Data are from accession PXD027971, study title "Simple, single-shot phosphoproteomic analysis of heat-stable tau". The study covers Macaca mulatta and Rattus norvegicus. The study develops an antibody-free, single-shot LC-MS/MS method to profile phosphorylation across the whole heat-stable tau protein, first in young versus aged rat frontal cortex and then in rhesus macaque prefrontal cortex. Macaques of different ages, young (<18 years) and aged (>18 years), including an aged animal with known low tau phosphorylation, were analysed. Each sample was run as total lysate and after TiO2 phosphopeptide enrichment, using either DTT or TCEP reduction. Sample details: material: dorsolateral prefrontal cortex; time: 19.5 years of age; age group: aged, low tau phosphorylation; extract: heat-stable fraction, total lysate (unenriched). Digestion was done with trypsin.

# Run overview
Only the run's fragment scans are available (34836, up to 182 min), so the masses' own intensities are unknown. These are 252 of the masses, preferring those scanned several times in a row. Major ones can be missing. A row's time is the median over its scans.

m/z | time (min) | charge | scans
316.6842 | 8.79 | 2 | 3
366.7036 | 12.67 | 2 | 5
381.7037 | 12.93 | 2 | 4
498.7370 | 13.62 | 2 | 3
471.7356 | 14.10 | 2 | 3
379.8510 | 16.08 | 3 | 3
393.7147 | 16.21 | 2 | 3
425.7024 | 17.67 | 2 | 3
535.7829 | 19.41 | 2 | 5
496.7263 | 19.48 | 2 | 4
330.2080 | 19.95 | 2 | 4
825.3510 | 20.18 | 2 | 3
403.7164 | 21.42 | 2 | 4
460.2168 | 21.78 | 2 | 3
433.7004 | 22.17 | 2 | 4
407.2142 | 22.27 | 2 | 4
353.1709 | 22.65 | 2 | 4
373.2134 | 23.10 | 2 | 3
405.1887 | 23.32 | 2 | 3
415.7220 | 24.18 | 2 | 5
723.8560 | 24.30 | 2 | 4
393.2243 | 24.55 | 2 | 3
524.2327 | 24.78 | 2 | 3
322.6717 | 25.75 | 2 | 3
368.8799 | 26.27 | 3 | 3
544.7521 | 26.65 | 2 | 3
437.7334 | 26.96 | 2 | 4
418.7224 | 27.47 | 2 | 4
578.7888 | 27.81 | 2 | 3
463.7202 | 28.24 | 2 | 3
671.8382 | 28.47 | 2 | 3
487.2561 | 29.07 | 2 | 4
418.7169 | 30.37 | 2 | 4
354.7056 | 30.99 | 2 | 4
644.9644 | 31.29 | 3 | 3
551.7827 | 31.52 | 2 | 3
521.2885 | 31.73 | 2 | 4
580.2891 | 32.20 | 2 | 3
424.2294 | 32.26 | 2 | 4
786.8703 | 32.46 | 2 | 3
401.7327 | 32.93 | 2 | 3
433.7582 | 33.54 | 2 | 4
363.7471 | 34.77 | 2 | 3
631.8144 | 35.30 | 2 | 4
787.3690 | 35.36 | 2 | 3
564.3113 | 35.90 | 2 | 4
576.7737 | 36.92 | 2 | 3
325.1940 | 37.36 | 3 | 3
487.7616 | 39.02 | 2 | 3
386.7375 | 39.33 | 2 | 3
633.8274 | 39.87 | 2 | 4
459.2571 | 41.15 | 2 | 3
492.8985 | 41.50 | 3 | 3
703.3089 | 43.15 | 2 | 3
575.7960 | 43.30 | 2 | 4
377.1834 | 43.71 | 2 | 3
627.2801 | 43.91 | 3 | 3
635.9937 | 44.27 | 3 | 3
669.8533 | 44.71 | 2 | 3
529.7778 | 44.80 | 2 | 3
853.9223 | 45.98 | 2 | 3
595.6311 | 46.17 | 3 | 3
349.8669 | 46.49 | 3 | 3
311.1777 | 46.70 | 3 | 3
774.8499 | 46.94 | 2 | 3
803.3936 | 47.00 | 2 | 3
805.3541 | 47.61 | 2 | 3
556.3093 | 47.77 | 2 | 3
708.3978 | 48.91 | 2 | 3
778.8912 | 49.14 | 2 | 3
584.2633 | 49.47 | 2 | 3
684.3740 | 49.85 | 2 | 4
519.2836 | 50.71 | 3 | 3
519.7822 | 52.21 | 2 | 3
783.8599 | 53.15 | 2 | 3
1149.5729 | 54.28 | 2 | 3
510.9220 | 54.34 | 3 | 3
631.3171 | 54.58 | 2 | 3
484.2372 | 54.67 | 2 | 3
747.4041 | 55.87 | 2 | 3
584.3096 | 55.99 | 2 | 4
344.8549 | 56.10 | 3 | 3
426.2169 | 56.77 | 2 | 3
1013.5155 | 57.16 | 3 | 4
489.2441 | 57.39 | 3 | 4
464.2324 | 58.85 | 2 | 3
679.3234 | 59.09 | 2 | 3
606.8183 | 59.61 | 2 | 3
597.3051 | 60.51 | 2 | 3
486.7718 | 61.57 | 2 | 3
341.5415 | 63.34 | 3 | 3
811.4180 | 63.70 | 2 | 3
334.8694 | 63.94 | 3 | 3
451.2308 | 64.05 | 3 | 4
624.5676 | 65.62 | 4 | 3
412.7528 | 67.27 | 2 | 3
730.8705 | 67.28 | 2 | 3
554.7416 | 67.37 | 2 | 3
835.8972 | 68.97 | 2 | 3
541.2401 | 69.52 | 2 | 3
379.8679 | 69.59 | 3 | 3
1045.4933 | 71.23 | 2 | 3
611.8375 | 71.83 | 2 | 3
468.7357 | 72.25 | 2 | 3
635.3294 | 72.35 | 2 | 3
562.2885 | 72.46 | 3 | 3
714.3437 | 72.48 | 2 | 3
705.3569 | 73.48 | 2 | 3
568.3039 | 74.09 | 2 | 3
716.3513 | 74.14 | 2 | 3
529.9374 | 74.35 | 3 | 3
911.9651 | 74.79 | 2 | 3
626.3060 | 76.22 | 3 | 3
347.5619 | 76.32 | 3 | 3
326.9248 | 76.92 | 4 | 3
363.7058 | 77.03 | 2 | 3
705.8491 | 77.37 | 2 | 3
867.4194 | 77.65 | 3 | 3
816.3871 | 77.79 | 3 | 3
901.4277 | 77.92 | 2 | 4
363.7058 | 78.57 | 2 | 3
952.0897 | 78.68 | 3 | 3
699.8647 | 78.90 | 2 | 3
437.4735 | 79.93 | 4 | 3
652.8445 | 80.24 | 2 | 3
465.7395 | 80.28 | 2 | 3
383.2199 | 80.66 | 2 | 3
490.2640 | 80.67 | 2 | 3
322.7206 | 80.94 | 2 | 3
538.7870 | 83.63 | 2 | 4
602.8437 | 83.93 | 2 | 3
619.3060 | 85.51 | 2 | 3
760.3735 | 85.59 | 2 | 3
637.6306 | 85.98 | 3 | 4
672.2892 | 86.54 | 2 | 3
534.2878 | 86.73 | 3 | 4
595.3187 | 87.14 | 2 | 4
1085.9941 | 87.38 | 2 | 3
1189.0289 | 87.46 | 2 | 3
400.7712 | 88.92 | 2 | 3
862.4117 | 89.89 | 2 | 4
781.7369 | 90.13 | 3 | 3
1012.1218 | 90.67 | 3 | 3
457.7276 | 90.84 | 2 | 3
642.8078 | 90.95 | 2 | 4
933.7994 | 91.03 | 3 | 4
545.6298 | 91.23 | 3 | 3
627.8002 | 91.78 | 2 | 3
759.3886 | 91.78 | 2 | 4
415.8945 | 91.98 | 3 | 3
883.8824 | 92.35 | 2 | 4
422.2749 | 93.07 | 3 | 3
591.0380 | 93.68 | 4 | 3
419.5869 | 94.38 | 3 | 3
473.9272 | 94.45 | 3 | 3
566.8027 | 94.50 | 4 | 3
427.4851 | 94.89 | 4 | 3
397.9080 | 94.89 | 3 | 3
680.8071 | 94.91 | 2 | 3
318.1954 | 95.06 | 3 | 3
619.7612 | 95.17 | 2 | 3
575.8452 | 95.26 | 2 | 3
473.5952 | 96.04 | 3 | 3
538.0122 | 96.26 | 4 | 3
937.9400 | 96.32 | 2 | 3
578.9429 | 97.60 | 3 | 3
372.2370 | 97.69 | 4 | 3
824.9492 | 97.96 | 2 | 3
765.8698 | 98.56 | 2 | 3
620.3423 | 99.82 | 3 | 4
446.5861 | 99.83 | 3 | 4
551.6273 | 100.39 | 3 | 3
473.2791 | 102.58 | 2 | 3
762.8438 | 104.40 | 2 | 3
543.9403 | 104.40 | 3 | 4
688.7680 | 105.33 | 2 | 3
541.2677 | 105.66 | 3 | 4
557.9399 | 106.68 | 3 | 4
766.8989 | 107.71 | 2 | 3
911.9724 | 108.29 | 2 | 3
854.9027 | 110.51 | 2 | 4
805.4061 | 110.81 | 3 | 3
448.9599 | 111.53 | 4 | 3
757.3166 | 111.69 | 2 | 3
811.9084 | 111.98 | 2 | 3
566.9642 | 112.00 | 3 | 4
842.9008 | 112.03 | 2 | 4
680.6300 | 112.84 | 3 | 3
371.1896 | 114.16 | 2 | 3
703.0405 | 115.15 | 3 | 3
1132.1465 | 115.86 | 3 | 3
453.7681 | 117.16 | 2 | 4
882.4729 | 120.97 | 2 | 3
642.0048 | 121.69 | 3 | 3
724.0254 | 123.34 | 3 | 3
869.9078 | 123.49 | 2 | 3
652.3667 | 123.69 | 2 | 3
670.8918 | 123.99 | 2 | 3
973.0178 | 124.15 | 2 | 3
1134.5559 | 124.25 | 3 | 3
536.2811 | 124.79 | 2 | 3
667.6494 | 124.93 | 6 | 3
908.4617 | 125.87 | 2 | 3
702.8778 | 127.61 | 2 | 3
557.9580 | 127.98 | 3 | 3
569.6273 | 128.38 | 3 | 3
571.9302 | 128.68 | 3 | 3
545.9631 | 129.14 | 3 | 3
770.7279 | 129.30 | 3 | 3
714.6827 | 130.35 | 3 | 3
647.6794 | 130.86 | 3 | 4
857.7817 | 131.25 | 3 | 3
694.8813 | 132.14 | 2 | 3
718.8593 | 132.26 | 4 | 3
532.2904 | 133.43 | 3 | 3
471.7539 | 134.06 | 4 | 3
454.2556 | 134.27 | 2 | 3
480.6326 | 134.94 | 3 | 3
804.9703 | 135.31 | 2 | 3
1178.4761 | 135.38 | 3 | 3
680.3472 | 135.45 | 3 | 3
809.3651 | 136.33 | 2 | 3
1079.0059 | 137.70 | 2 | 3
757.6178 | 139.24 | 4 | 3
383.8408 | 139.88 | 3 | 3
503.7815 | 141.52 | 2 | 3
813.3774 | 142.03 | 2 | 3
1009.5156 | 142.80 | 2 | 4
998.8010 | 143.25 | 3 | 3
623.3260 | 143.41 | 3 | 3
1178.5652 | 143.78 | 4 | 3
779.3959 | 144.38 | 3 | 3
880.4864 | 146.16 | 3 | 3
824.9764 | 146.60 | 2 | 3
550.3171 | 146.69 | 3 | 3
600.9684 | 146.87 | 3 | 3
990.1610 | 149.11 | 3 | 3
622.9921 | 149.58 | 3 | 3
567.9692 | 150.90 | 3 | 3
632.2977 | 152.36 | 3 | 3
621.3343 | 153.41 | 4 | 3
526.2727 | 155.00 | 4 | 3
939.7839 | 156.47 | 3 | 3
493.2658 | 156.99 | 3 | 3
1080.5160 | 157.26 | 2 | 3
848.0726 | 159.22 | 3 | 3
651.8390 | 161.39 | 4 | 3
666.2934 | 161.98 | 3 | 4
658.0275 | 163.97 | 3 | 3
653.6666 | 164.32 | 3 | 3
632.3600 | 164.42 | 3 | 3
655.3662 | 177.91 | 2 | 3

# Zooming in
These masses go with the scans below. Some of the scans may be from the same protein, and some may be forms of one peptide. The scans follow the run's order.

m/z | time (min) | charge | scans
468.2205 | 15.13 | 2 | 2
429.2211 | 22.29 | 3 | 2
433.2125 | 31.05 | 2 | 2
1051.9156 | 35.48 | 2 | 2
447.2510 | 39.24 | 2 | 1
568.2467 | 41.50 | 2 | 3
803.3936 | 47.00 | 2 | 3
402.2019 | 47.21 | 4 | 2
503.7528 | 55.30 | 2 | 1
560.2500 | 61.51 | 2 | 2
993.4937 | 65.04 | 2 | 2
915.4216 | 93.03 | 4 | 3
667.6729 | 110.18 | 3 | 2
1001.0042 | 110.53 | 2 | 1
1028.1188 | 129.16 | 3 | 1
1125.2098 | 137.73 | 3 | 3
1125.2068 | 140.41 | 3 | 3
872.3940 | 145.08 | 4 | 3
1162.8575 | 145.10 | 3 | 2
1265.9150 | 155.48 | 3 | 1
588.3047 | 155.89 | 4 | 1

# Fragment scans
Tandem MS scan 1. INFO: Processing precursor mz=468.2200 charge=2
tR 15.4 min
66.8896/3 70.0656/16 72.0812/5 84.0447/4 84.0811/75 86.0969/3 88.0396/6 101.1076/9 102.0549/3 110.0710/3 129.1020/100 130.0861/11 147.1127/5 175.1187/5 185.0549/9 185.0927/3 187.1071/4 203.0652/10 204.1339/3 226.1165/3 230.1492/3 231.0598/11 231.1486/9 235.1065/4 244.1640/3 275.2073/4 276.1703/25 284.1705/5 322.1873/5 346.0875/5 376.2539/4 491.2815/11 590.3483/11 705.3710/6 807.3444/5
Top hit: DDDVDTKK
Confidence: 0.99
Close rivals: none close
Source protein: Prothymosin alpha (PTMA, F7GZS2)
Explained peaks: 72.0812: Imm-V, 84.0811: Imm-K-NH3, 88.0396: a1, 101.1076: Imm-K, 129.1020: y1-H2O, 130.0861: y1-NH3, 147.1127: y1, 203.0652: a2, 231.0598: b2, 275.2073: y2, 346.0875: b3, 376.2539: y3, 491.2815: y4, 590.3483: y5, 705.3710: y6

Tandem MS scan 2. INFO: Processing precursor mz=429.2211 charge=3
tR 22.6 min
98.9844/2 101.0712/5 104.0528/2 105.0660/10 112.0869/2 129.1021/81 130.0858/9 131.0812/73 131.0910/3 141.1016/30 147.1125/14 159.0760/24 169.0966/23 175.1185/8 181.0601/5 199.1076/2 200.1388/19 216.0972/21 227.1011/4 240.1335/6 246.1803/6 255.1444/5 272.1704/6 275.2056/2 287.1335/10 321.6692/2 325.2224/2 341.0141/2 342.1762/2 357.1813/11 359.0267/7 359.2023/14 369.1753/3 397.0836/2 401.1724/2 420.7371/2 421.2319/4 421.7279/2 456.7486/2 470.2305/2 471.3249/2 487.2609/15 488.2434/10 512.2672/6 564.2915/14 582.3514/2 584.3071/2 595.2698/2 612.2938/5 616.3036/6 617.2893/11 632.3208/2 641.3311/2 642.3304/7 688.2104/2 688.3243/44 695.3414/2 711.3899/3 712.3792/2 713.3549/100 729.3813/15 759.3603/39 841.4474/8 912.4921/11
Top hit: SASQAKPESQPR
Confidence: 0.90
Close rivals: SASQAKPEQSPR, 0.10
The peaks leave doubt about the order of one residue pair.
Source protein: Transcription elongation factor A like 5 (TCEAL5, F6XD25)
Explained peaks (top candidate): 101.0712: Imm-Q, 112.0869: Imm-R-NH3, 131.0812: a2, 159.0760: b2, 175.1185: y1, 199.1076: internal PE-CO, 200.1388: internal AK, 216.0972: internal SQ, 227.1011: internal PE, 255.1444: y2-NH3, 272.1704: y2, 287.1335: internal ASQ, 357.1813: y6++, 421.2319: y7++, 456.7486: y8++, 470.2305: y4-NH3, 487.2609: y4, 512.2672: y9-NH3++, 564.2915: y10++, 616.3036: y5, 695.3414: y6-H2O, 713.3549: y6, 841.4474: y7, 912.4921: y8

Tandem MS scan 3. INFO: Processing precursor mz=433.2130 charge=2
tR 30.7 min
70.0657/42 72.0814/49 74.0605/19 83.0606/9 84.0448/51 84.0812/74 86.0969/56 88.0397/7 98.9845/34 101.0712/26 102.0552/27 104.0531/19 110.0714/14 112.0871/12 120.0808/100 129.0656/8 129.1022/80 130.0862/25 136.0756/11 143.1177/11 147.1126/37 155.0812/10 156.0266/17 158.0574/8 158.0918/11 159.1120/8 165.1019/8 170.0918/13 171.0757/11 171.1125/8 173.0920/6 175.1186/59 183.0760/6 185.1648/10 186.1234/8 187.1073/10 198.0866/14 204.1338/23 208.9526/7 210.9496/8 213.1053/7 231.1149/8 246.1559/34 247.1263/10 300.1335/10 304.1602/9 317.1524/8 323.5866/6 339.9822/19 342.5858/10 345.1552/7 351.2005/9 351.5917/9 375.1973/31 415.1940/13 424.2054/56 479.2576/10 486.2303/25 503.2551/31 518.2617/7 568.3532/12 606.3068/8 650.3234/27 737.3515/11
Top hit: QSFQEAR
Confidence: 0.99
Close rivals: none close
Source protein: Nuclear distribution protein nudE-like 1 (NDEL1, A0A5F8A9T7)
Explained peaks: 84.0448: Imm-E-H2O, 101.0712: a1, 102.0552: Imm-E, 112.0871: Imm-R-NH3, 120.0808: Imm-F, 158.0918: y1-NH3, 175.1186: y1, 198.0866: b2-H2O, 246.1559: y2, 317.1524: y5-NH3++, 345.1552: b3-H2O, 375.1973: y3, 424.2054: precursor-H2O++, 486.2303: y4-NH3, 503.2551: y4, 650.3234: y5, 737.3515: y6

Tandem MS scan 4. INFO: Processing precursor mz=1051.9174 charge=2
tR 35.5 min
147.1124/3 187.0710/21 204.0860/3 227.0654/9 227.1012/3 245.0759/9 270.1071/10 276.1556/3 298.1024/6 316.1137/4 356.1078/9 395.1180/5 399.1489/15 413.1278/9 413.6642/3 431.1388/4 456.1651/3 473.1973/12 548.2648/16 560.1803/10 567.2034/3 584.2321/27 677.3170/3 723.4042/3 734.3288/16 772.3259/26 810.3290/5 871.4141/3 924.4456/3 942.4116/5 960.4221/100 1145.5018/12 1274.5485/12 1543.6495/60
Top hit: EDEGEPGDEGQPEGEGSQEK
Confidence: 0.99
Close rivals: none close
Source protein: Transcription elongation factor A like 5 (TCEAL5, F6XD25)
Explained peaks: 147.1124: y1, 187.0710: internal EG, 227.0654: b2-H2O, 227.1012: internal EP, 245.0759: b2, 270.1071: internal PGD, 276.1556: y2, 298.1024: internal EGE-H2O, 316.1137: internal EGE, 356.1078: b3-H2O, 399.1489: internal EPGD, 413.1278: b4-H2O, 431.1388: b4, 548.2648: y5, 560.1803: b5, 584.2321: internal PGDEGQ, 734.3288: y7, 772.3259: y15++, 942.4116: y9-H2O, 960.4221: y9, 1145.5018: y11, 1274.5485: y12, 1543.6495: y15

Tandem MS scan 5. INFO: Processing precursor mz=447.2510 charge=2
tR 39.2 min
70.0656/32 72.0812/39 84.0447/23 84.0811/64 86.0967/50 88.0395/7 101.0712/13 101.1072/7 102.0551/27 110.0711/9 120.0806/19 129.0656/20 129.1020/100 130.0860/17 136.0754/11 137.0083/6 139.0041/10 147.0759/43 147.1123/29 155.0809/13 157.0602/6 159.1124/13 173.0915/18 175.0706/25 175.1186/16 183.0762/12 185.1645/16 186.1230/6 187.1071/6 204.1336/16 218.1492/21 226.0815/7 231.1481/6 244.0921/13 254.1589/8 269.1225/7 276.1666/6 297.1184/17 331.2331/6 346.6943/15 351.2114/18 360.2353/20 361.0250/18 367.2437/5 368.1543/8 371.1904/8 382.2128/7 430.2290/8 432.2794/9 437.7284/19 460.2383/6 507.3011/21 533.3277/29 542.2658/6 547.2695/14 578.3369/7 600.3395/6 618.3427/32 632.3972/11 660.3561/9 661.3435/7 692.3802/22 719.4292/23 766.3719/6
Top hit: SSSVTTLAK
Confidence: 0.99
Close rivals: none close
Source protein: KIAA1549 like (KIAA1549L, F7HE95)
Explained peaks: 72.0812: Imm-V, 84.0811: Imm-K-NH3, 86.0967: Imm-L/I, 101.1072: Imm-K, 129.1020: y1-H2O, 130.0860: y1-NH3, 147.0759: a2, 147.1123: y1, 157.0602: b2-H2O, 175.0706: b2, 218.1492: y2, 244.0921: b3-H2O, 331.2331: y3, 351.2114: y7-H2O++, 432.2794: y4, 533.3277: y5, 632.3972: y6, 719.4292: y7
Further peaks fit a co-eluting peptide: EAGGAFGKR [z=2] - 175.1186: y1, 360.2353: y3, 507.3011: y4, 578.3369: y5, 692.3802: y7

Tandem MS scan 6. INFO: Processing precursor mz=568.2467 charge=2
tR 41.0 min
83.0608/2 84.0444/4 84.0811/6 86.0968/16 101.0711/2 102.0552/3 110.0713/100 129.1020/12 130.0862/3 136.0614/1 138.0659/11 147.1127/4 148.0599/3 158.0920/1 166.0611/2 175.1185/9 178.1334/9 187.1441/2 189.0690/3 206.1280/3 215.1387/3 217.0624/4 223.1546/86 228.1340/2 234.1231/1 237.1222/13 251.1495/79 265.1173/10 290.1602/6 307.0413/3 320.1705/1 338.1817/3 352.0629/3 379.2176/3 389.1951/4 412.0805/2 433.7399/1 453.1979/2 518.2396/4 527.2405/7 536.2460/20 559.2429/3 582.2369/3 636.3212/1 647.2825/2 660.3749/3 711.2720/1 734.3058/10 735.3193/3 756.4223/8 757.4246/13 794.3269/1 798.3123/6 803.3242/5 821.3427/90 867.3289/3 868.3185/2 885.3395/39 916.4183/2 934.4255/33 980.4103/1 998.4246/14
Top hit: HLSSEEM[+15.9949]MR
Confidence: 0.50
Close rivals: HLSSEEMM[+15.9949]R, 0.50
The doubt is over which residue is modified.
Source protein: Transcription elongation factor A like 5 (TCEAL5, F6XD25)
Explained peaks (top candidate): 84.0444: Imm-E-H2O, 86.0968: Imm-L/I, 102.0552: Imm-E, 110.0713: Imm-H, 158.0920: y1-NH3, 175.1185: y1, 223.1546: a2, 251.1495: b2, 320.1705: b3-H2O, 338.1817: b3, 389.1951: y3-CH4SO, 453.1979: y3, 518.2396: y4-CH4SO, 536.2460: b5-H2O, 559.2429: precursor-H2O++, 582.2369: y4, 647.2825: y5-CH4SO, 711.2720: y5, 798.3123: y6, 821.3427: y7-CH4SO, 867.3289: y7-H2O, 868.3185: y7-NH3, 885.3395: y7, 934.4255: y8-CH4SO, 980.4103: y8-H2O, 998.4246: y8

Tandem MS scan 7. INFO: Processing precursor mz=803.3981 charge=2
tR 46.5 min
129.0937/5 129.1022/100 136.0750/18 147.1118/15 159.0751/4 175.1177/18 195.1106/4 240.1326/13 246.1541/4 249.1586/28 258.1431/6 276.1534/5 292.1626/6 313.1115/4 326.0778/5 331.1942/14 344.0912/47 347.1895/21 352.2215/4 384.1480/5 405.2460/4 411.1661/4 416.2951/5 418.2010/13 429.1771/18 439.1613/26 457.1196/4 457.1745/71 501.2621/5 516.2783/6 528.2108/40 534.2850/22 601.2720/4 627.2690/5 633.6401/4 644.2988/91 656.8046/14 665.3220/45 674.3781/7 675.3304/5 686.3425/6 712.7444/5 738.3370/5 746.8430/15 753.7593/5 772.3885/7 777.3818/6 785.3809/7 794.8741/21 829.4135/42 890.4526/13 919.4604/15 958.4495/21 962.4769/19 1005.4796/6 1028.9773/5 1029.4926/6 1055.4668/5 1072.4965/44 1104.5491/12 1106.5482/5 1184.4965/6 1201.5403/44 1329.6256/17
Top hit: LYKENEGKPENER
Confidence: 0.99
Close rivals: none close
Source protein: Transcription elongation factor A like 5 (TCEAL5, F6XD25)
Explained peaks: 136.0750: Imm-Y, 175.1177: y1, 240.1326: internal KE-H2O, 249.1586: a2, 258.1431: internal KE, 292.1626: internal YK, 405.2460: b3, 418.2010: y3, 516.2783: b4-H2O, 534.2850: b4, 601.2720: y10++, 627.2690: y5-NH3, 644.2988: y5, 656.8046: y11-NH3++, 665.3220: y11++, 738.3370: y12-NH3++, 746.8430: y12++, 772.3885: y6, 777.3818: b6, 794.8741: precursor-NH3++, 829.4135: y7, 958.4495: y8, 962.4769: b8, 1055.4668: y9-NH3, 1072.4965: y9, 1184.4965: y10-NH3, 1201.5403: y10, 1329.6256: y11

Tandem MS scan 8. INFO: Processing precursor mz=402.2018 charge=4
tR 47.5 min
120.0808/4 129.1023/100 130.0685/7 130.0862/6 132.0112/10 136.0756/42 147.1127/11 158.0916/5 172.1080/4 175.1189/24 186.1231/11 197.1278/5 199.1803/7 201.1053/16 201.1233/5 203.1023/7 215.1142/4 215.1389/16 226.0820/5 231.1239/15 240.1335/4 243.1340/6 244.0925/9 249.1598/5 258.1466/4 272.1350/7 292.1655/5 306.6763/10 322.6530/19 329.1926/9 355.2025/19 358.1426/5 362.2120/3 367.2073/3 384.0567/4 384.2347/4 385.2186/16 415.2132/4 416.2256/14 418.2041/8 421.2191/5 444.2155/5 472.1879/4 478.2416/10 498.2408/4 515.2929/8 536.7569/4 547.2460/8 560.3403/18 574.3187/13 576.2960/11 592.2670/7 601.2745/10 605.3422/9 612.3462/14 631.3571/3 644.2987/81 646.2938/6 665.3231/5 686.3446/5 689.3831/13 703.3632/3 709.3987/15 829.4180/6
Same neutral mass as scan 7, in a different charge state. Shared peaks include scan 7's y1, y3, y5, y7, y10++ and y11++.
Top hit: LYKENEGKPENER
Confidence: 0.99
Close rivals: none close
Source protein: Transcription elongation factor A like 5 (TCEAL5, F6XD25)
Explained peaks: 136.0756: Imm-Y, 158.0916: y1-NH3, 175.1189: y1, 249.1598: a2, 322.6530: y5++, 415.2132: y7++, 418.2041: y3, 498.2408: y12+++, 536.7569: y9++, 547.2460: y4, 592.2670: y10-H2O++, 601.2745: y10++, 644.2987: y5, 665.3231: y11++, 829.4180: y7

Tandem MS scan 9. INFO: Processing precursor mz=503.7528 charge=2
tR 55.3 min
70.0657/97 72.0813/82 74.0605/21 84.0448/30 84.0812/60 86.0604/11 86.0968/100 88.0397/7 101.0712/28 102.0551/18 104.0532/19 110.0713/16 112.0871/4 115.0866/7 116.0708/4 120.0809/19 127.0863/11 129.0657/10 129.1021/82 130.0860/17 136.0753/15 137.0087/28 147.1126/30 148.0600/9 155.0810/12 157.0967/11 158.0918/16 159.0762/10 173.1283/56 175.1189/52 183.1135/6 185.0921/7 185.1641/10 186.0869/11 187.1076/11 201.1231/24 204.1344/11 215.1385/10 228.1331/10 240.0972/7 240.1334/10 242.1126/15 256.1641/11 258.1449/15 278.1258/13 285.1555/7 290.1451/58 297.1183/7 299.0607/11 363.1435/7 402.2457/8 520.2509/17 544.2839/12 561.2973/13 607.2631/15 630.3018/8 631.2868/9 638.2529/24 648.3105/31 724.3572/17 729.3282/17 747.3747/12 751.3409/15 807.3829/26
Top hit: GTTVQLECR
Confidence: 0.99
Close rivals: none close
Source protein: Neurofascin (NFASC, F6V3D0)
Explained peaks: 72.0813: Imm-V, 74.0605: Imm-T, 84.0448: Imm-E-H2O, 86.0968: Imm-L/I, 101.0712: Imm-Q, 102.0551: Imm-E, 112.0871: Imm-R-NH3, 158.0918: y1-NH3, 159.0762: b2, 175.1189: y1, 242.1126: b3-H2O, 278.1258: y2, 520.2509: y4, 630.3018: y5-H2O, 631.2868: y5-NH3, 648.3105: y5, 747.3747: y6

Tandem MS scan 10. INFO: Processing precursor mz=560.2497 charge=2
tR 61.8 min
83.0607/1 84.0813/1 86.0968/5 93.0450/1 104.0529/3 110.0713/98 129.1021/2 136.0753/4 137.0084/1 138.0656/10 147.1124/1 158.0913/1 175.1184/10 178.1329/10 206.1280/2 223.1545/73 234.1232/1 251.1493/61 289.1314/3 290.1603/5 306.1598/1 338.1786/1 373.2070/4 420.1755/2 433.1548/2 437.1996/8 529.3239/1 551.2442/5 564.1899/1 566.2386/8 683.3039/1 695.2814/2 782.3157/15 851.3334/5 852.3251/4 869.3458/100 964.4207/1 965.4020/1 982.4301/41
Top hit: HLSSEEMMR
Confidence: 0.99
Close rivals: none close
Source protein: Transcription elongation factor A like 5 (TCEAL5, F6XD25)
Explained peaks: 86.0968: Imm-L/I, 104.0529: Imm-M, 110.0713: Imm-H, 158.0913: y1-NH3, 175.1184: y1, 223.1545: a2, 251.1493: b2, 289.1314: y2-NH3, 306.1598: y2, 338.1786: b3, 420.1755: y3-NH3, 433.1548: internal SSEE, 437.1996: y3, 551.2442: precursor-H2O++, 566.2386: y4, 683.3039: b6, 695.2814: y5, 782.3157: y6, 851.3334: y7-H2O, 852.3251: y7-NH3, 869.3458: y7, 964.4207: y8-H2O, 965.4020: y8-NH3, 982.4301: y8

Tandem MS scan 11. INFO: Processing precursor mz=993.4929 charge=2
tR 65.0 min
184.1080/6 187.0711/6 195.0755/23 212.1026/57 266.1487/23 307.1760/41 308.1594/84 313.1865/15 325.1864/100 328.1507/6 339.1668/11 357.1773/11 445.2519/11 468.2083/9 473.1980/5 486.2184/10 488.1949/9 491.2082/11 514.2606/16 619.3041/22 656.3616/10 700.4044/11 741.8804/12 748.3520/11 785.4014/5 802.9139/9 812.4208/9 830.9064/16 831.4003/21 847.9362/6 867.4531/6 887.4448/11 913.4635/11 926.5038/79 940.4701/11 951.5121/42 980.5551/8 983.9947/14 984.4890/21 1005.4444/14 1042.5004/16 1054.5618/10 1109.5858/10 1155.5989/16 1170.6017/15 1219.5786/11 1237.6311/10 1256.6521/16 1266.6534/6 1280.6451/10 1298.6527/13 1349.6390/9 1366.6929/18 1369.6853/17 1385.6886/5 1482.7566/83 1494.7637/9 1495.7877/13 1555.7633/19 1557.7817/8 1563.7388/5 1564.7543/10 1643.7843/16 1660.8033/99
Top hit: ATTTEPETTQPEGVVVNGR
Confidence: 0.90
Close rivals: none close
Source protein: Adducin 2 (ADD2, F7CGX1)
Explained peaks: 313.1865: internal VVN, 328.1507: internal TEP, 357.1773: b4-H2O, 445.2519: y4, 486.2184: b5-H2O, 700.4044: y7, 741.8804: y14++, 812.4208: y8-NH3, 847.9362: y16-H2O++, 926.5038: y9, 984.4890: precursor-H2O++, 1054.5618: y10, 1155.5989: y11, 1256.6521: y12, 1385.6886: y13, 1482.7566: y14
Further peaks fit a co-eluting peptide: NPLPSKETIEQEKQAGES [z=2] - 212.1026: b2, 325.1864: b3, 491.2082: y5, 619.3041: y6, 867.4531: b8, 1005.4444: y9, 1109.5858: b10, 1219.5786: y11, 1563.7388: y14, 1660.8033: y15

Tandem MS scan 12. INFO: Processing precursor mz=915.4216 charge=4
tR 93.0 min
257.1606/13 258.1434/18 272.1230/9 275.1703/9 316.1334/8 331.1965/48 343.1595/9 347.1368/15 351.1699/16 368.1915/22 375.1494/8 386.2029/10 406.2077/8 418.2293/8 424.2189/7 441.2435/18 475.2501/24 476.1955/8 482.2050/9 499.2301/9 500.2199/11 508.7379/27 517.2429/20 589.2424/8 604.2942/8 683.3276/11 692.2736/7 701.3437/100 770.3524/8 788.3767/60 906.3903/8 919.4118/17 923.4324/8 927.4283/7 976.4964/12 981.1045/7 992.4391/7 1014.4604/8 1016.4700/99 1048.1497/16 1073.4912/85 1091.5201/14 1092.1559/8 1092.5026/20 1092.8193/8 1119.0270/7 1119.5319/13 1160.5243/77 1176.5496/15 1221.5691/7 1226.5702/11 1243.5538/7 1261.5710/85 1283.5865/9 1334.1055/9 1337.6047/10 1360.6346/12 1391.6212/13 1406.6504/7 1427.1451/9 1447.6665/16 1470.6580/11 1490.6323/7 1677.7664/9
Top hit: GLSQMTTSADTDVDTSKDKTESVTSGPMSPEGSPSK
Confidence: 0.99
Close rivals: none close
Source protein: Adducin 2 (ADD2, F7CGX1)
Explained peaks: 258.1434: b3, 272.1230: internal SPS, 316.1334: internal PMS, 331.1965: y3, 343.1595: internal TSGP, 347.1368: internal SQM, 351.1699: y7++, 368.1915: b4-H2O, 375.1494: internal TSAD, 386.2029: b4, 418.2293: y4, 475.2501: y5, 499.2301: b5-H2O, 500.2199: b5-NH3, 508.7379: y10++, 517.2429: b5, 604.2942: y6, 683.3276: y7-H2O, 701.3437: y7, 788.3767: y8, 919.4118: y9, 992.4391: b10, 1014.4604: y30+++, 1016.4700: y10, 1048.1497: y31+++, 1073.4912: y11, 1119.0270: y22++, 1119.5319: y22++ 13C, 1160.5243: y12, 1176.5496: y23++, 1243.5538: y13-H2O, 1261.5710: y13, 1283.5865: y25++, 1334.1055: y26++, 1360.6346: y14, 1391.6212: y27++, 1427.1451: y28++, 1447.6665: y15, 1470.6580: y29++, 1677.7664: y17

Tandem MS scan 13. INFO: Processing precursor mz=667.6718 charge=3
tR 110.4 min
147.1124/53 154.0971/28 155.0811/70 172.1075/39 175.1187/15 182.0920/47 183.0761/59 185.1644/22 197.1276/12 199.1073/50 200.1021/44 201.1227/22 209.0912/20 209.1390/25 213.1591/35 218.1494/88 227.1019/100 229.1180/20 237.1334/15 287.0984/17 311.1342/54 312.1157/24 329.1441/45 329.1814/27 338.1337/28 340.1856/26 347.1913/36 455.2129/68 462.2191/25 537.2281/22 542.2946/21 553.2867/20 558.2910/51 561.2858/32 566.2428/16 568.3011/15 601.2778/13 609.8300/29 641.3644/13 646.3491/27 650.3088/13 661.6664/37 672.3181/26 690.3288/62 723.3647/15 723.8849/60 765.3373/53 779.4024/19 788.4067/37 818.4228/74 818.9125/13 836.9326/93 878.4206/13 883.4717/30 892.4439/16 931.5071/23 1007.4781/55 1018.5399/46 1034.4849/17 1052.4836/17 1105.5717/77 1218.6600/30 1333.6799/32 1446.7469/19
Top hit: QAEPELDLSSIKEVDEAK
Confidence: 0.99
Close rivals: none close
Source protein: Calpastatin (CAST, A0A1D5QBH0)
Explained peaks: 147.1124: y1, 172.1075: a2, 182.0920: b2-H2O, 183.0761: b2-NH3, 199.1073: internal EP-CO, 200.1021: b2, 201.1227: y2-NH3, 209.0912: internal EP-H2O, 218.1494: y2, 227.1019: internal EP, 229.1180: internal LD, 311.1342: b3-H2O, 312.1157: b3-NH3, 329.1441: b3, 329.1814: y3-H2O, 340.1856: internal PEL, 347.1913: y3, 455.2129: internal PELD, 462.2191: y4, 537.2281: b5-H2O, 553.2867: y10++, 558.2910: y15+++, 561.2858: y5, 609.8300: y11++, 650.3088: b6-H2O, 661.6664: precursor-H2O+++, 672.3181: y6-H2O, 690.3288: y6, 723.8849: y13++, 765.3373: b7-H2O, 779.4024: y14-H2O++, 788.4067: y14++, 818.4228: y7, 836.9326: y15++, 878.4206: b8-H2O, 931.5071: y8, 1018.5399: y9, 1052.4836: b10-H2O, 1105.5717: y10, 1218.6600: y11, 1333.6799: y12

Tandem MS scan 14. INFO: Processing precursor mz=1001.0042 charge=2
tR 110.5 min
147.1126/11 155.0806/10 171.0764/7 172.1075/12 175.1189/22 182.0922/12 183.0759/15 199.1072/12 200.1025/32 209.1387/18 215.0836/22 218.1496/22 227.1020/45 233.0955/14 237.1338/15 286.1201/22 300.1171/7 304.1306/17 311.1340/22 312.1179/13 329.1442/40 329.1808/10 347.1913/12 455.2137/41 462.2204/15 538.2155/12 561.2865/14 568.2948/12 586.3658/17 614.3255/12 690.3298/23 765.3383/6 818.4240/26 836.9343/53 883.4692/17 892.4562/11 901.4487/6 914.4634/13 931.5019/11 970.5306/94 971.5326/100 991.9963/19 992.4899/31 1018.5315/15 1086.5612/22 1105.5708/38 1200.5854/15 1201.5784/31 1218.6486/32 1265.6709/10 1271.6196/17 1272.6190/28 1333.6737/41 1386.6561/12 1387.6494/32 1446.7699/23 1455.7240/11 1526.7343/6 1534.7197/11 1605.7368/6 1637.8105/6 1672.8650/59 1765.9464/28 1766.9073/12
The same neutral mass as scan 13, in a different charge state and at about the same time. Recurring here: scan 13's y6, y7, y8, y9, y10, y11, y12 and y15++.
Top hit: QAEPELDLSSIKEVDEAK
Confidence: 0.99
Close rivals: none close
Source protein: Calpastatin (CAST, A0A1D5QBH0)
Explained peaks: 147.1126: y1, 172.1075: a2, 182.0922: b2-H2O, 183.0759: b2-NH3, 199.1072: internal EP-CO, 200.1025: b2, 218.1496: y2, 227.1020: internal EP, 311.1340: b3-H2O, 312.1179: b3-NH3, 329.1442: b3, 329.1808: y3-H2O, 347.1913: y3, 455.2137: internal PELD, 462.2204: y4, 538.2155: b5-NH3, 561.2865: y5, 568.2948: internal PELDL, 690.3298: y6, 765.3383: b7-H2O, 818.4240: y7, 836.9343: y15++, 892.4562: y16-H2O++, 901.4487: y16++, 931.5019: y8, 991.9963: precursor-H2O++, 992.4899: precursor-NH3++, 1018.5315: y9, 1105.5708: y10, 1218.6486: y11, 1333.6737: y12, 1446.7699: y13, 1672.8650: y15

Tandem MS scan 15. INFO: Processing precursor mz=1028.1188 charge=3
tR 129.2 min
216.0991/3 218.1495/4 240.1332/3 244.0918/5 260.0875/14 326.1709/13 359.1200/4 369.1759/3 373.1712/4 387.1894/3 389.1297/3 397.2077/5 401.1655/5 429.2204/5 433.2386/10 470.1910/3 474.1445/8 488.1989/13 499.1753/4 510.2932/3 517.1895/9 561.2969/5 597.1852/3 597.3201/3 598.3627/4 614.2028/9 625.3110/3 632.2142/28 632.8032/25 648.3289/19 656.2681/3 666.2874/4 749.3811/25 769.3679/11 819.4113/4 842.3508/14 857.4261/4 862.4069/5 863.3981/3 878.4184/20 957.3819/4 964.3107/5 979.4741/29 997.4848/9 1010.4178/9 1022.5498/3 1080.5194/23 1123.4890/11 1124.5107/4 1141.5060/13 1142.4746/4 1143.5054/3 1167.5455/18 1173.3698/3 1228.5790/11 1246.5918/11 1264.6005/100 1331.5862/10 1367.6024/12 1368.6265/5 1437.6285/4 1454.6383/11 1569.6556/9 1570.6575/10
Top hit: SADDQDPIDALSGDLDSCPSTTETSQNTAK
Confidence: 0.99
Close rivals: none close
Source protein: Calpastatin (CAST, A0A1D5QBH0)
Explained peaks: 216.0991: internal SQ, 218.1495: y2, 244.0918: internal DQ, 260.0875: internal SGD, 326.1709: internal DPI, 359.1200: internal DDQ, 373.1712: internal LSGD, 387.1894: internal DALS, 389.1297: b4, 397.2077: internal PIDA, 401.1655: internal GDLD, 433.2386: y4, 474.1445: internal DDQD, 499.1753: b5-H2O, 510.2932: internal PIDAL, 517.1895: b5, 561.2969: y5, 597.3201: internal PIDALS, 614.2028: b6-H2O, 632.2142: b6, 632.8032: y12++, 648.3289: y6, 749.3811: y7, 842.3508: b8, 878.4184: y8, 957.3819: b9, 979.4741: y9, 1080.5194: y10, 1123.4890: b11-H2O, 1141.5060: b11, 1167.5455: y11, 1246.5918: y12-H2O, 1264.6005: y12, 1367.6024: y13, 1454.6383: y14, 1569.6556: y15, 1570.6575: y15 13C

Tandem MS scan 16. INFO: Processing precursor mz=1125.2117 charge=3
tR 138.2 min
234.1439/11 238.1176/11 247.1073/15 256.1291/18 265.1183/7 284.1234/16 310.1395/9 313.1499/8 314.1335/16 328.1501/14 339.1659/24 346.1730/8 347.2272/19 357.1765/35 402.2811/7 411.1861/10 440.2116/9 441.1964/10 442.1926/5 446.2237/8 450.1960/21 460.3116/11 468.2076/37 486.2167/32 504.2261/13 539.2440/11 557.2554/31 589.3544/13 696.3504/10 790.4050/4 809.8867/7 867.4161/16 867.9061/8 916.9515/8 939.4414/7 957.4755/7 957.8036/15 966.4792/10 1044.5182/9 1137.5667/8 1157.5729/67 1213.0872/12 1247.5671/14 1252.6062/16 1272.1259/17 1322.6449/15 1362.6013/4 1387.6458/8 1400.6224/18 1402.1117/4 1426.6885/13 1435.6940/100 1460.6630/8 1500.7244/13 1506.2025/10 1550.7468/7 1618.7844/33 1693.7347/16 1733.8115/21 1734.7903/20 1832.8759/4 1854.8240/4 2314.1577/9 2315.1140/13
Relative to scan 11, this peptide measures about 1387.64 Da heavier. Moved by the same mass, divided by the ion's charge: that scan's y4 to 1832.8759 (y16 here), y9 to 2314.1577 (y21 here), y14++ to 1435.6940 (y26++ here).
Top hit: ATTTEPETTQPEGVVVN[+0.9840]GREEEQTAEEILSK
Confidence: 0.90
Close rivals: none close
Source protein: Adducin 2 (ADD2, F7CGX1)
Explained peaks: 234.1439: y2, 256.1291: b3-H2O, 284.1234: internal PEG, 310.1395: internal TEP-H2O, 328.1501: internal TEP, 347.2272: y3, 357.1765: b4-H2O, 460.3116: y4, 486.2167: b5-H2O, 504.2261: b5, 557.2554: internal PETTQ, 589.3544: y5, 809.8867: y14++, 867.4161: y15++, 916.9515: y16++, 957.4755: y17-H2O++, 966.4792: y17++, 1044.5182: y19++, 1157.5729: y21++, 1213.0872: y22-NH3++, 1272.1259: y23++, 1322.6449: y24++, 1387.6458: y12-H2O, 1426.6885: y26-H2O++, 1435.6940: y26++, 1550.7468: y28++, 1618.7844: y14, 1733.8115: y15, 1832.8759: y16, 2314.1577: y21

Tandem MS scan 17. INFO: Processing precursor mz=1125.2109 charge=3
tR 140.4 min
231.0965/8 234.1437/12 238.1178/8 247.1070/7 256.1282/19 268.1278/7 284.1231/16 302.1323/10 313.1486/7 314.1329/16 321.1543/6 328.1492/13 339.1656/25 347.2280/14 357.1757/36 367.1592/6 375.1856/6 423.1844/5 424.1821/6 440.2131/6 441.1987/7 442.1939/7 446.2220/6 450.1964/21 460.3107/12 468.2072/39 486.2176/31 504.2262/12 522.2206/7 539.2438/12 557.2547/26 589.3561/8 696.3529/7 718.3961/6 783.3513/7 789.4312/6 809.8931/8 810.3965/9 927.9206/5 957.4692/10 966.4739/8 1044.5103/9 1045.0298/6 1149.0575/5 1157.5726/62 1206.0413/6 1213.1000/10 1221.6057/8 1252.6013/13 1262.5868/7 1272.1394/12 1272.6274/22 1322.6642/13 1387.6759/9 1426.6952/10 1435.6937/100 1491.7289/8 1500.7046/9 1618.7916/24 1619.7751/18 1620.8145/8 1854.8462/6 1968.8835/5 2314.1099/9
Same precursor as scan 16, but 2 min later. The peaks in common include scan 16's y14++, y17++, y19++, y21, y21++, y23++, y24++ and y26++.
Top hit: ATTTEPETTQPEGVVVN[+0.9840]GREEEQTAEEILSK
Confidence: 0.95
Close rivals: none close
Source protein: Adducin 2 (ADD2, F7CGX1)
Explained peaks: 231.0965: internal TE, 234.1437: y2, 256.1282: b3-H2O, 284.1231: internal PEG, 302.1323: internal TAE, 328.1492: internal TEP, 347.2280: y3, 357.1757: b4-H2O, 375.1856: b4, 460.3107: y4, 486.2176: b5-H2O, 504.2262: b5, 557.2547: internal PETTQ, 589.3561: y5, 718.3961: y6, 789.4312: y7, 809.8931: y14++, 810.3965: y14++ 13C, 957.4692: y17-H2O++, 966.4739: y17++, 1044.5103: y19++, 1149.0575: y21-NH3++, 1157.5726: y21++, 1213.1000: y22-NH3++, 1221.6057: y22++, 1272.1394: y23++, 1322.6642: y24++, 1387.6759: y12-H2O, 1426.6952: y26-H2O++, 1435.6937: y26++, 1491.7289: y27-NH3++, 1618.7916: y14, 2314.1099: y21

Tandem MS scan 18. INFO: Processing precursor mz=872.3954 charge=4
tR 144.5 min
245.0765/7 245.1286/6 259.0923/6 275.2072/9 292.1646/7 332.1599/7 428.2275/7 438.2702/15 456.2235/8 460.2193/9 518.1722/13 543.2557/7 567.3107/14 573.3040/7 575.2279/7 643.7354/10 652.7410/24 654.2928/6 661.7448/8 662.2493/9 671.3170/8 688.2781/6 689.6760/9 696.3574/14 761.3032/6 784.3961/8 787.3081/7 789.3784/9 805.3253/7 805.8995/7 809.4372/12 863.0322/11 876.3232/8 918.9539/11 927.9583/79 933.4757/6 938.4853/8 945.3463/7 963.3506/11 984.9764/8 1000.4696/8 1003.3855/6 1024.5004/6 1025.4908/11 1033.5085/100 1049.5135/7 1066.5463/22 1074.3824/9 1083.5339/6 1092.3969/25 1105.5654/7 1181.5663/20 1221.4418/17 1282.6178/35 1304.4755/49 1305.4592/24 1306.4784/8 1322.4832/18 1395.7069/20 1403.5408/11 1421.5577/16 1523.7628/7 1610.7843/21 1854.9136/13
Top hit: GDEDTKDDSEETVPNPFSQLTDQELEEYKK
Confidence: 0.99
Close rivals: none close
Source protein: Adducin 2 (ADD2, F7CGX1)
Explained peaks: 245.0765: internal DE, 245.1286: internal PF, 259.0923: internal EE, 275.2072: y2, 292.1646: internal YK, 332.1599: internal PFS, 438.2702: y3, 456.2235: internal PNPF, 460.2193: internal PFSQ, 518.1722: b5, 543.2557: internal PNPFS, 567.3107: y4, 573.3040: internal PFSQL, 652.7410: b12-H2O++, 661.7448: b12++, 662.2493: b12++ 13C, 671.3170: internal PNPFSQ, 696.3574: y5, 761.3032: b7, 805.8995: y13++, 809.4372: y6, 876.3232: b8, 918.9539: y15-H2O++, 927.9583: y15++, 938.4853: y7, 945.3463: b9-H2O, 963.3506: b9, 984.9764: y16++, 1024.5004: y17-H2O++, 1033.5085: y17++, 1049.5135: y8-NH3, 1066.5463: y8, 1074.3824: b10-H2O, 1092.3969: b10, 1181.5663: y9, 1221.4418: b11, 1282.6178: y10, 1304.4755: b12-H2O, 1305.4592: b12-NH3, 1322.4832: b12, 1395.7069: y11, 1403.5408: b13-H2O, 1421.5577: b13, 1523.7628: y12, 1610.7843: y13, 1854.9136: y15

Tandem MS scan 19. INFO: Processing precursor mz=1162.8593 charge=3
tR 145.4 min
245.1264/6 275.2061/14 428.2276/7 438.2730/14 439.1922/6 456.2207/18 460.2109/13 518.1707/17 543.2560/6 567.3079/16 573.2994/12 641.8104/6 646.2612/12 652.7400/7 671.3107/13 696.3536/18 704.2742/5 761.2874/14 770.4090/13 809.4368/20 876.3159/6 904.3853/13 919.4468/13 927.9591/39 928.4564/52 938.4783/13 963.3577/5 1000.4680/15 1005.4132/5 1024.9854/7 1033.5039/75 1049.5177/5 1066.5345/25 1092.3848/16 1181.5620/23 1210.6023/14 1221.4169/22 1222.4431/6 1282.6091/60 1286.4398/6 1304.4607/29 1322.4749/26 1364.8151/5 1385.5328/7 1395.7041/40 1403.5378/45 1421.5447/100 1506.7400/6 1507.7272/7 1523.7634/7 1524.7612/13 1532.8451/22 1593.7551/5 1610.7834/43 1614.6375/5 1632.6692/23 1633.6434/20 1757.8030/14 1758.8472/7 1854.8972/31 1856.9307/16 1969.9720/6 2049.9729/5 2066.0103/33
Same neutral mass as scan 18, in a different charge state. The peaks in common include that scan's y9, y10, y11, y12, y13, y15, y15++ and y17++.
Top hit: GDEDTKDDSEETVPNPFSQLTDQELEEYKK
Confidence: 0.99
Close rivals: none close
Source protein: Adducin 2 (ADD2, F7CGX1)
Explained peaks: 245.1264: internal PF, 275.2061: y2, 438.2730: y3, 456.2207: internal PNPF, 518.1707: b5, 543.2560: internal PNPFS, 567.3079: y4, 573.2994: internal PFSQL, 641.8104: y10++, 646.2612: b6, 652.7400: b12-H2O++, 671.3107: internal PNPFSQ, 696.3536: y5, 761.2874: b7, 809.4368: y6, 876.3159: b8, 919.4468: y15-NH3++, 927.9591: y15++, 928.4564: y15++ 13C, 938.4783: y7, 963.3577: b9, 1024.9854: y17-NH3++, 1033.5039: y17++, 1049.5177: y8-NH3, 1066.5345: y8, 1092.3848: b10, 1181.5620: y9, 1221.4169: b11, 1282.6091: y10, 1304.4607: b12-H2O, 1322.4749: b12, 1395.7041: y11, 1403.5378: b13-H2O, 1421.5447: b13, 1506.7400: y12-NH3, 1523.7634: y12, 1524.7612: y12 13C, 1593.7551: y13-NH3, 1610.7834: y13, 1614.6375: b15-H2O, 1632.6692: b15, 1854.8972: y15, 2066.0103: y17

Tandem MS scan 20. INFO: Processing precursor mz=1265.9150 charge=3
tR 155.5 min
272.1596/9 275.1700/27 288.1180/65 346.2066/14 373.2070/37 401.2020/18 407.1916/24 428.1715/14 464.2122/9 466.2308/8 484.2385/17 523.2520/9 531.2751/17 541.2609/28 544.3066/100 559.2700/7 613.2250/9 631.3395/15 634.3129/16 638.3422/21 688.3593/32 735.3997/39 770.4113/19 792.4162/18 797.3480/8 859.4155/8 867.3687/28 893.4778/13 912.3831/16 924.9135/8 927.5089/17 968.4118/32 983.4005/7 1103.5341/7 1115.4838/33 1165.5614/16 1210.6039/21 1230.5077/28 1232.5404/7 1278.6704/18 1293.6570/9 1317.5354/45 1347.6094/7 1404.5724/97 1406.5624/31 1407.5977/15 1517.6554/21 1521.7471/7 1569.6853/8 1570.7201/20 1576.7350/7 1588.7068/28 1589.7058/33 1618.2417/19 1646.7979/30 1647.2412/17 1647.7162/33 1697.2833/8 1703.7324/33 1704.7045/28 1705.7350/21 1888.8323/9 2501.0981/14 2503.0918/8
Top hit: TEGITGPPPDSLKPMGPDDAIDALSSDFTC[+57.0215]GSPTAAGK plus a sodium ion in place of a proton (+21.982 Da), site not determined
Confidence: 0.40
Close rivals: none close
Source protein: Calpastatin (CAST, A0A1D5QBH0), if the peptide is right
Explained peaks: 272.1596: internal GIT, 275.1700: y3, 288.1180: b3, 346.2066: y4, 373.2070: a4, 401.2020: b4, 407.1916: internal PPPD, 484.2385: b5-H2O, 531.2751: a6, 541.2609: b6-H2O, 544.3066: y6, 559.2700: b6, 613.2250: internal PMGPDD, 631.3395: y7, 688.3593: y8, 1165.5614: b12, 1293.6570: b13, 1521.7471: b15, 1570.7201: y31++

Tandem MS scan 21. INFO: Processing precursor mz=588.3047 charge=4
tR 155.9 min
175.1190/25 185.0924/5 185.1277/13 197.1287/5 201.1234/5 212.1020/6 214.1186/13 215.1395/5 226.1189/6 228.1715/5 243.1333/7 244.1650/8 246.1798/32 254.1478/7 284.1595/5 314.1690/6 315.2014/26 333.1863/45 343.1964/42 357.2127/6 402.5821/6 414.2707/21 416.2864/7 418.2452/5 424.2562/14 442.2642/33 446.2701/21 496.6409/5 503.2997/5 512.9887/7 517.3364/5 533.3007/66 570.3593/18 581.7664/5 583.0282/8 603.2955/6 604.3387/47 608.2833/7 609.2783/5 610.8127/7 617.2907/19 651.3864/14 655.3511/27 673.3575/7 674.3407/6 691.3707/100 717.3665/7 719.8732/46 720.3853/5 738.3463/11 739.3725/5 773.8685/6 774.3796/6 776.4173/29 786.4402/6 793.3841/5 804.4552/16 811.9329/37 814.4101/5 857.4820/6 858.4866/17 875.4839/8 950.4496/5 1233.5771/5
Top hit: KVEKDTMSDQALEALSASLGTR
Confidence: 0.99
Close rivals: none close
Source protein: Calpastatin (CAST, A0A1D5QBH0)
Explained peaks: 175.1190: y1, 185.1277: internal AL, 201.1234: internal LS, 215.1395: internal LE-CO, 228.1715: b2, 243.1333: internal LE, 314.1690: internal ALE, 333.1863: y3, 343.1964: internal ALSA, 357.2127: b3, 446.2701: y4, 533.3007: y5, 581.7664: b10++, 604.3387: y6, 608.2833: b11-H2O++, 617.2907: b11++, 673.3575: y7-H2O, 674.3407: y7-NH3, 691.3707: y7, 738.3463: b13++, 773.8685: b14++, 786.4402: y8-H2O, 804.4552: y8, 814.4101: b7-H2O, 857.4820: y9-H2O, 875.4839: y9, 1233.5771: b11

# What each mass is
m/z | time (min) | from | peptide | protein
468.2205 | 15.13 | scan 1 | DDDVDTKK | PTMA
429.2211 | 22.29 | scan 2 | SASQAKPESQPR | TCEAL5
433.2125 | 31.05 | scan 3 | QSFQEAR | NDEL1
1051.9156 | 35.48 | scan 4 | EDEGEPGDEGQPEGEGSQEK | TCEAL5
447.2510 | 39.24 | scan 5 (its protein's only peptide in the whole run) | SSSVTTLAK | KIAA1549 like (F7HE95) (rests on one peptide)
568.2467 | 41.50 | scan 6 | HLSSEEM[+15.9949]MR (site uncertain) | TCEAL5
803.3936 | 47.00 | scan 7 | LYKENEGKPENER | TCEAL5
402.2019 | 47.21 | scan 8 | LYKENEGKPENER | TCEAL5
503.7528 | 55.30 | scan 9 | GTTVQLECR | NFASC
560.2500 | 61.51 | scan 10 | HLSSEEMMR | TCEAL5
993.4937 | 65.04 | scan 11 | ATTTEPETTQPEGVVVNGR | ADD2
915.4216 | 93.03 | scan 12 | GLSQMTTSADTDVDTSKDKTESVTSGPMSPEGSPSK | ADD2
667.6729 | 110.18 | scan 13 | QAEPELDLSSIKEVDEAK | CAST
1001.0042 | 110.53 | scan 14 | QAEPELDLSSIKEVDEAK | CAST
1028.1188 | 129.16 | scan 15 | SADDQDPIDALSGDLDSCPSTTETSQNTAK | CAST
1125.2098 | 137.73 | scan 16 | ATTTEPETTQPEGVVVN[+0.9840]GREEEQTAEEILSK | ADD2
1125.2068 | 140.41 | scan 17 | ATTTEPETTQPEGVVVN[+0.9840]GREEEQTAEEILSK | ADD2
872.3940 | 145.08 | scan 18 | GDEDTKDDSEETVPNPFSQLTDQELEEYKK | ADD2
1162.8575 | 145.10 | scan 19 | GDEDTKDDSEETVPNPFSQLTDQELEEYKK | ADD2
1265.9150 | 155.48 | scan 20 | TEGITGPPPDSLKPMGPDDAIDALSSDFTC[+57.0215]GSPTAAGK with a sodium ion in place of a proton (+21.982 Da); the site is not settled (only a guess) | CAST, if the peptide is right
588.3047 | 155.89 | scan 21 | KVEKDTMSDQALEALSASLGTR | CAST

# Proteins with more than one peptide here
- Scans 2, 4, 6, 7, 8 and 10: 4 peptides of Transcription elongation factor A like 5 (TCEAL5, F6XD25). These scans cover residues 4-16, 55-74, 90-101 and 139-147 of its 206 residues.
- Scans 11, 12, 16, 17, 18 and 19: 4 peptides of Adducin 2 (ADD2, F7CGX1). These scans cover residues 541-570 and 634-700 of its 726 residues.
- Scans 13, 14, 15 and 21: 3 peptides of Calpastatin (CAST, A0A1D5QBH0). These scans cover residues 348-387 and 712-741 of its 781 residues. Scan 20 may belong here too.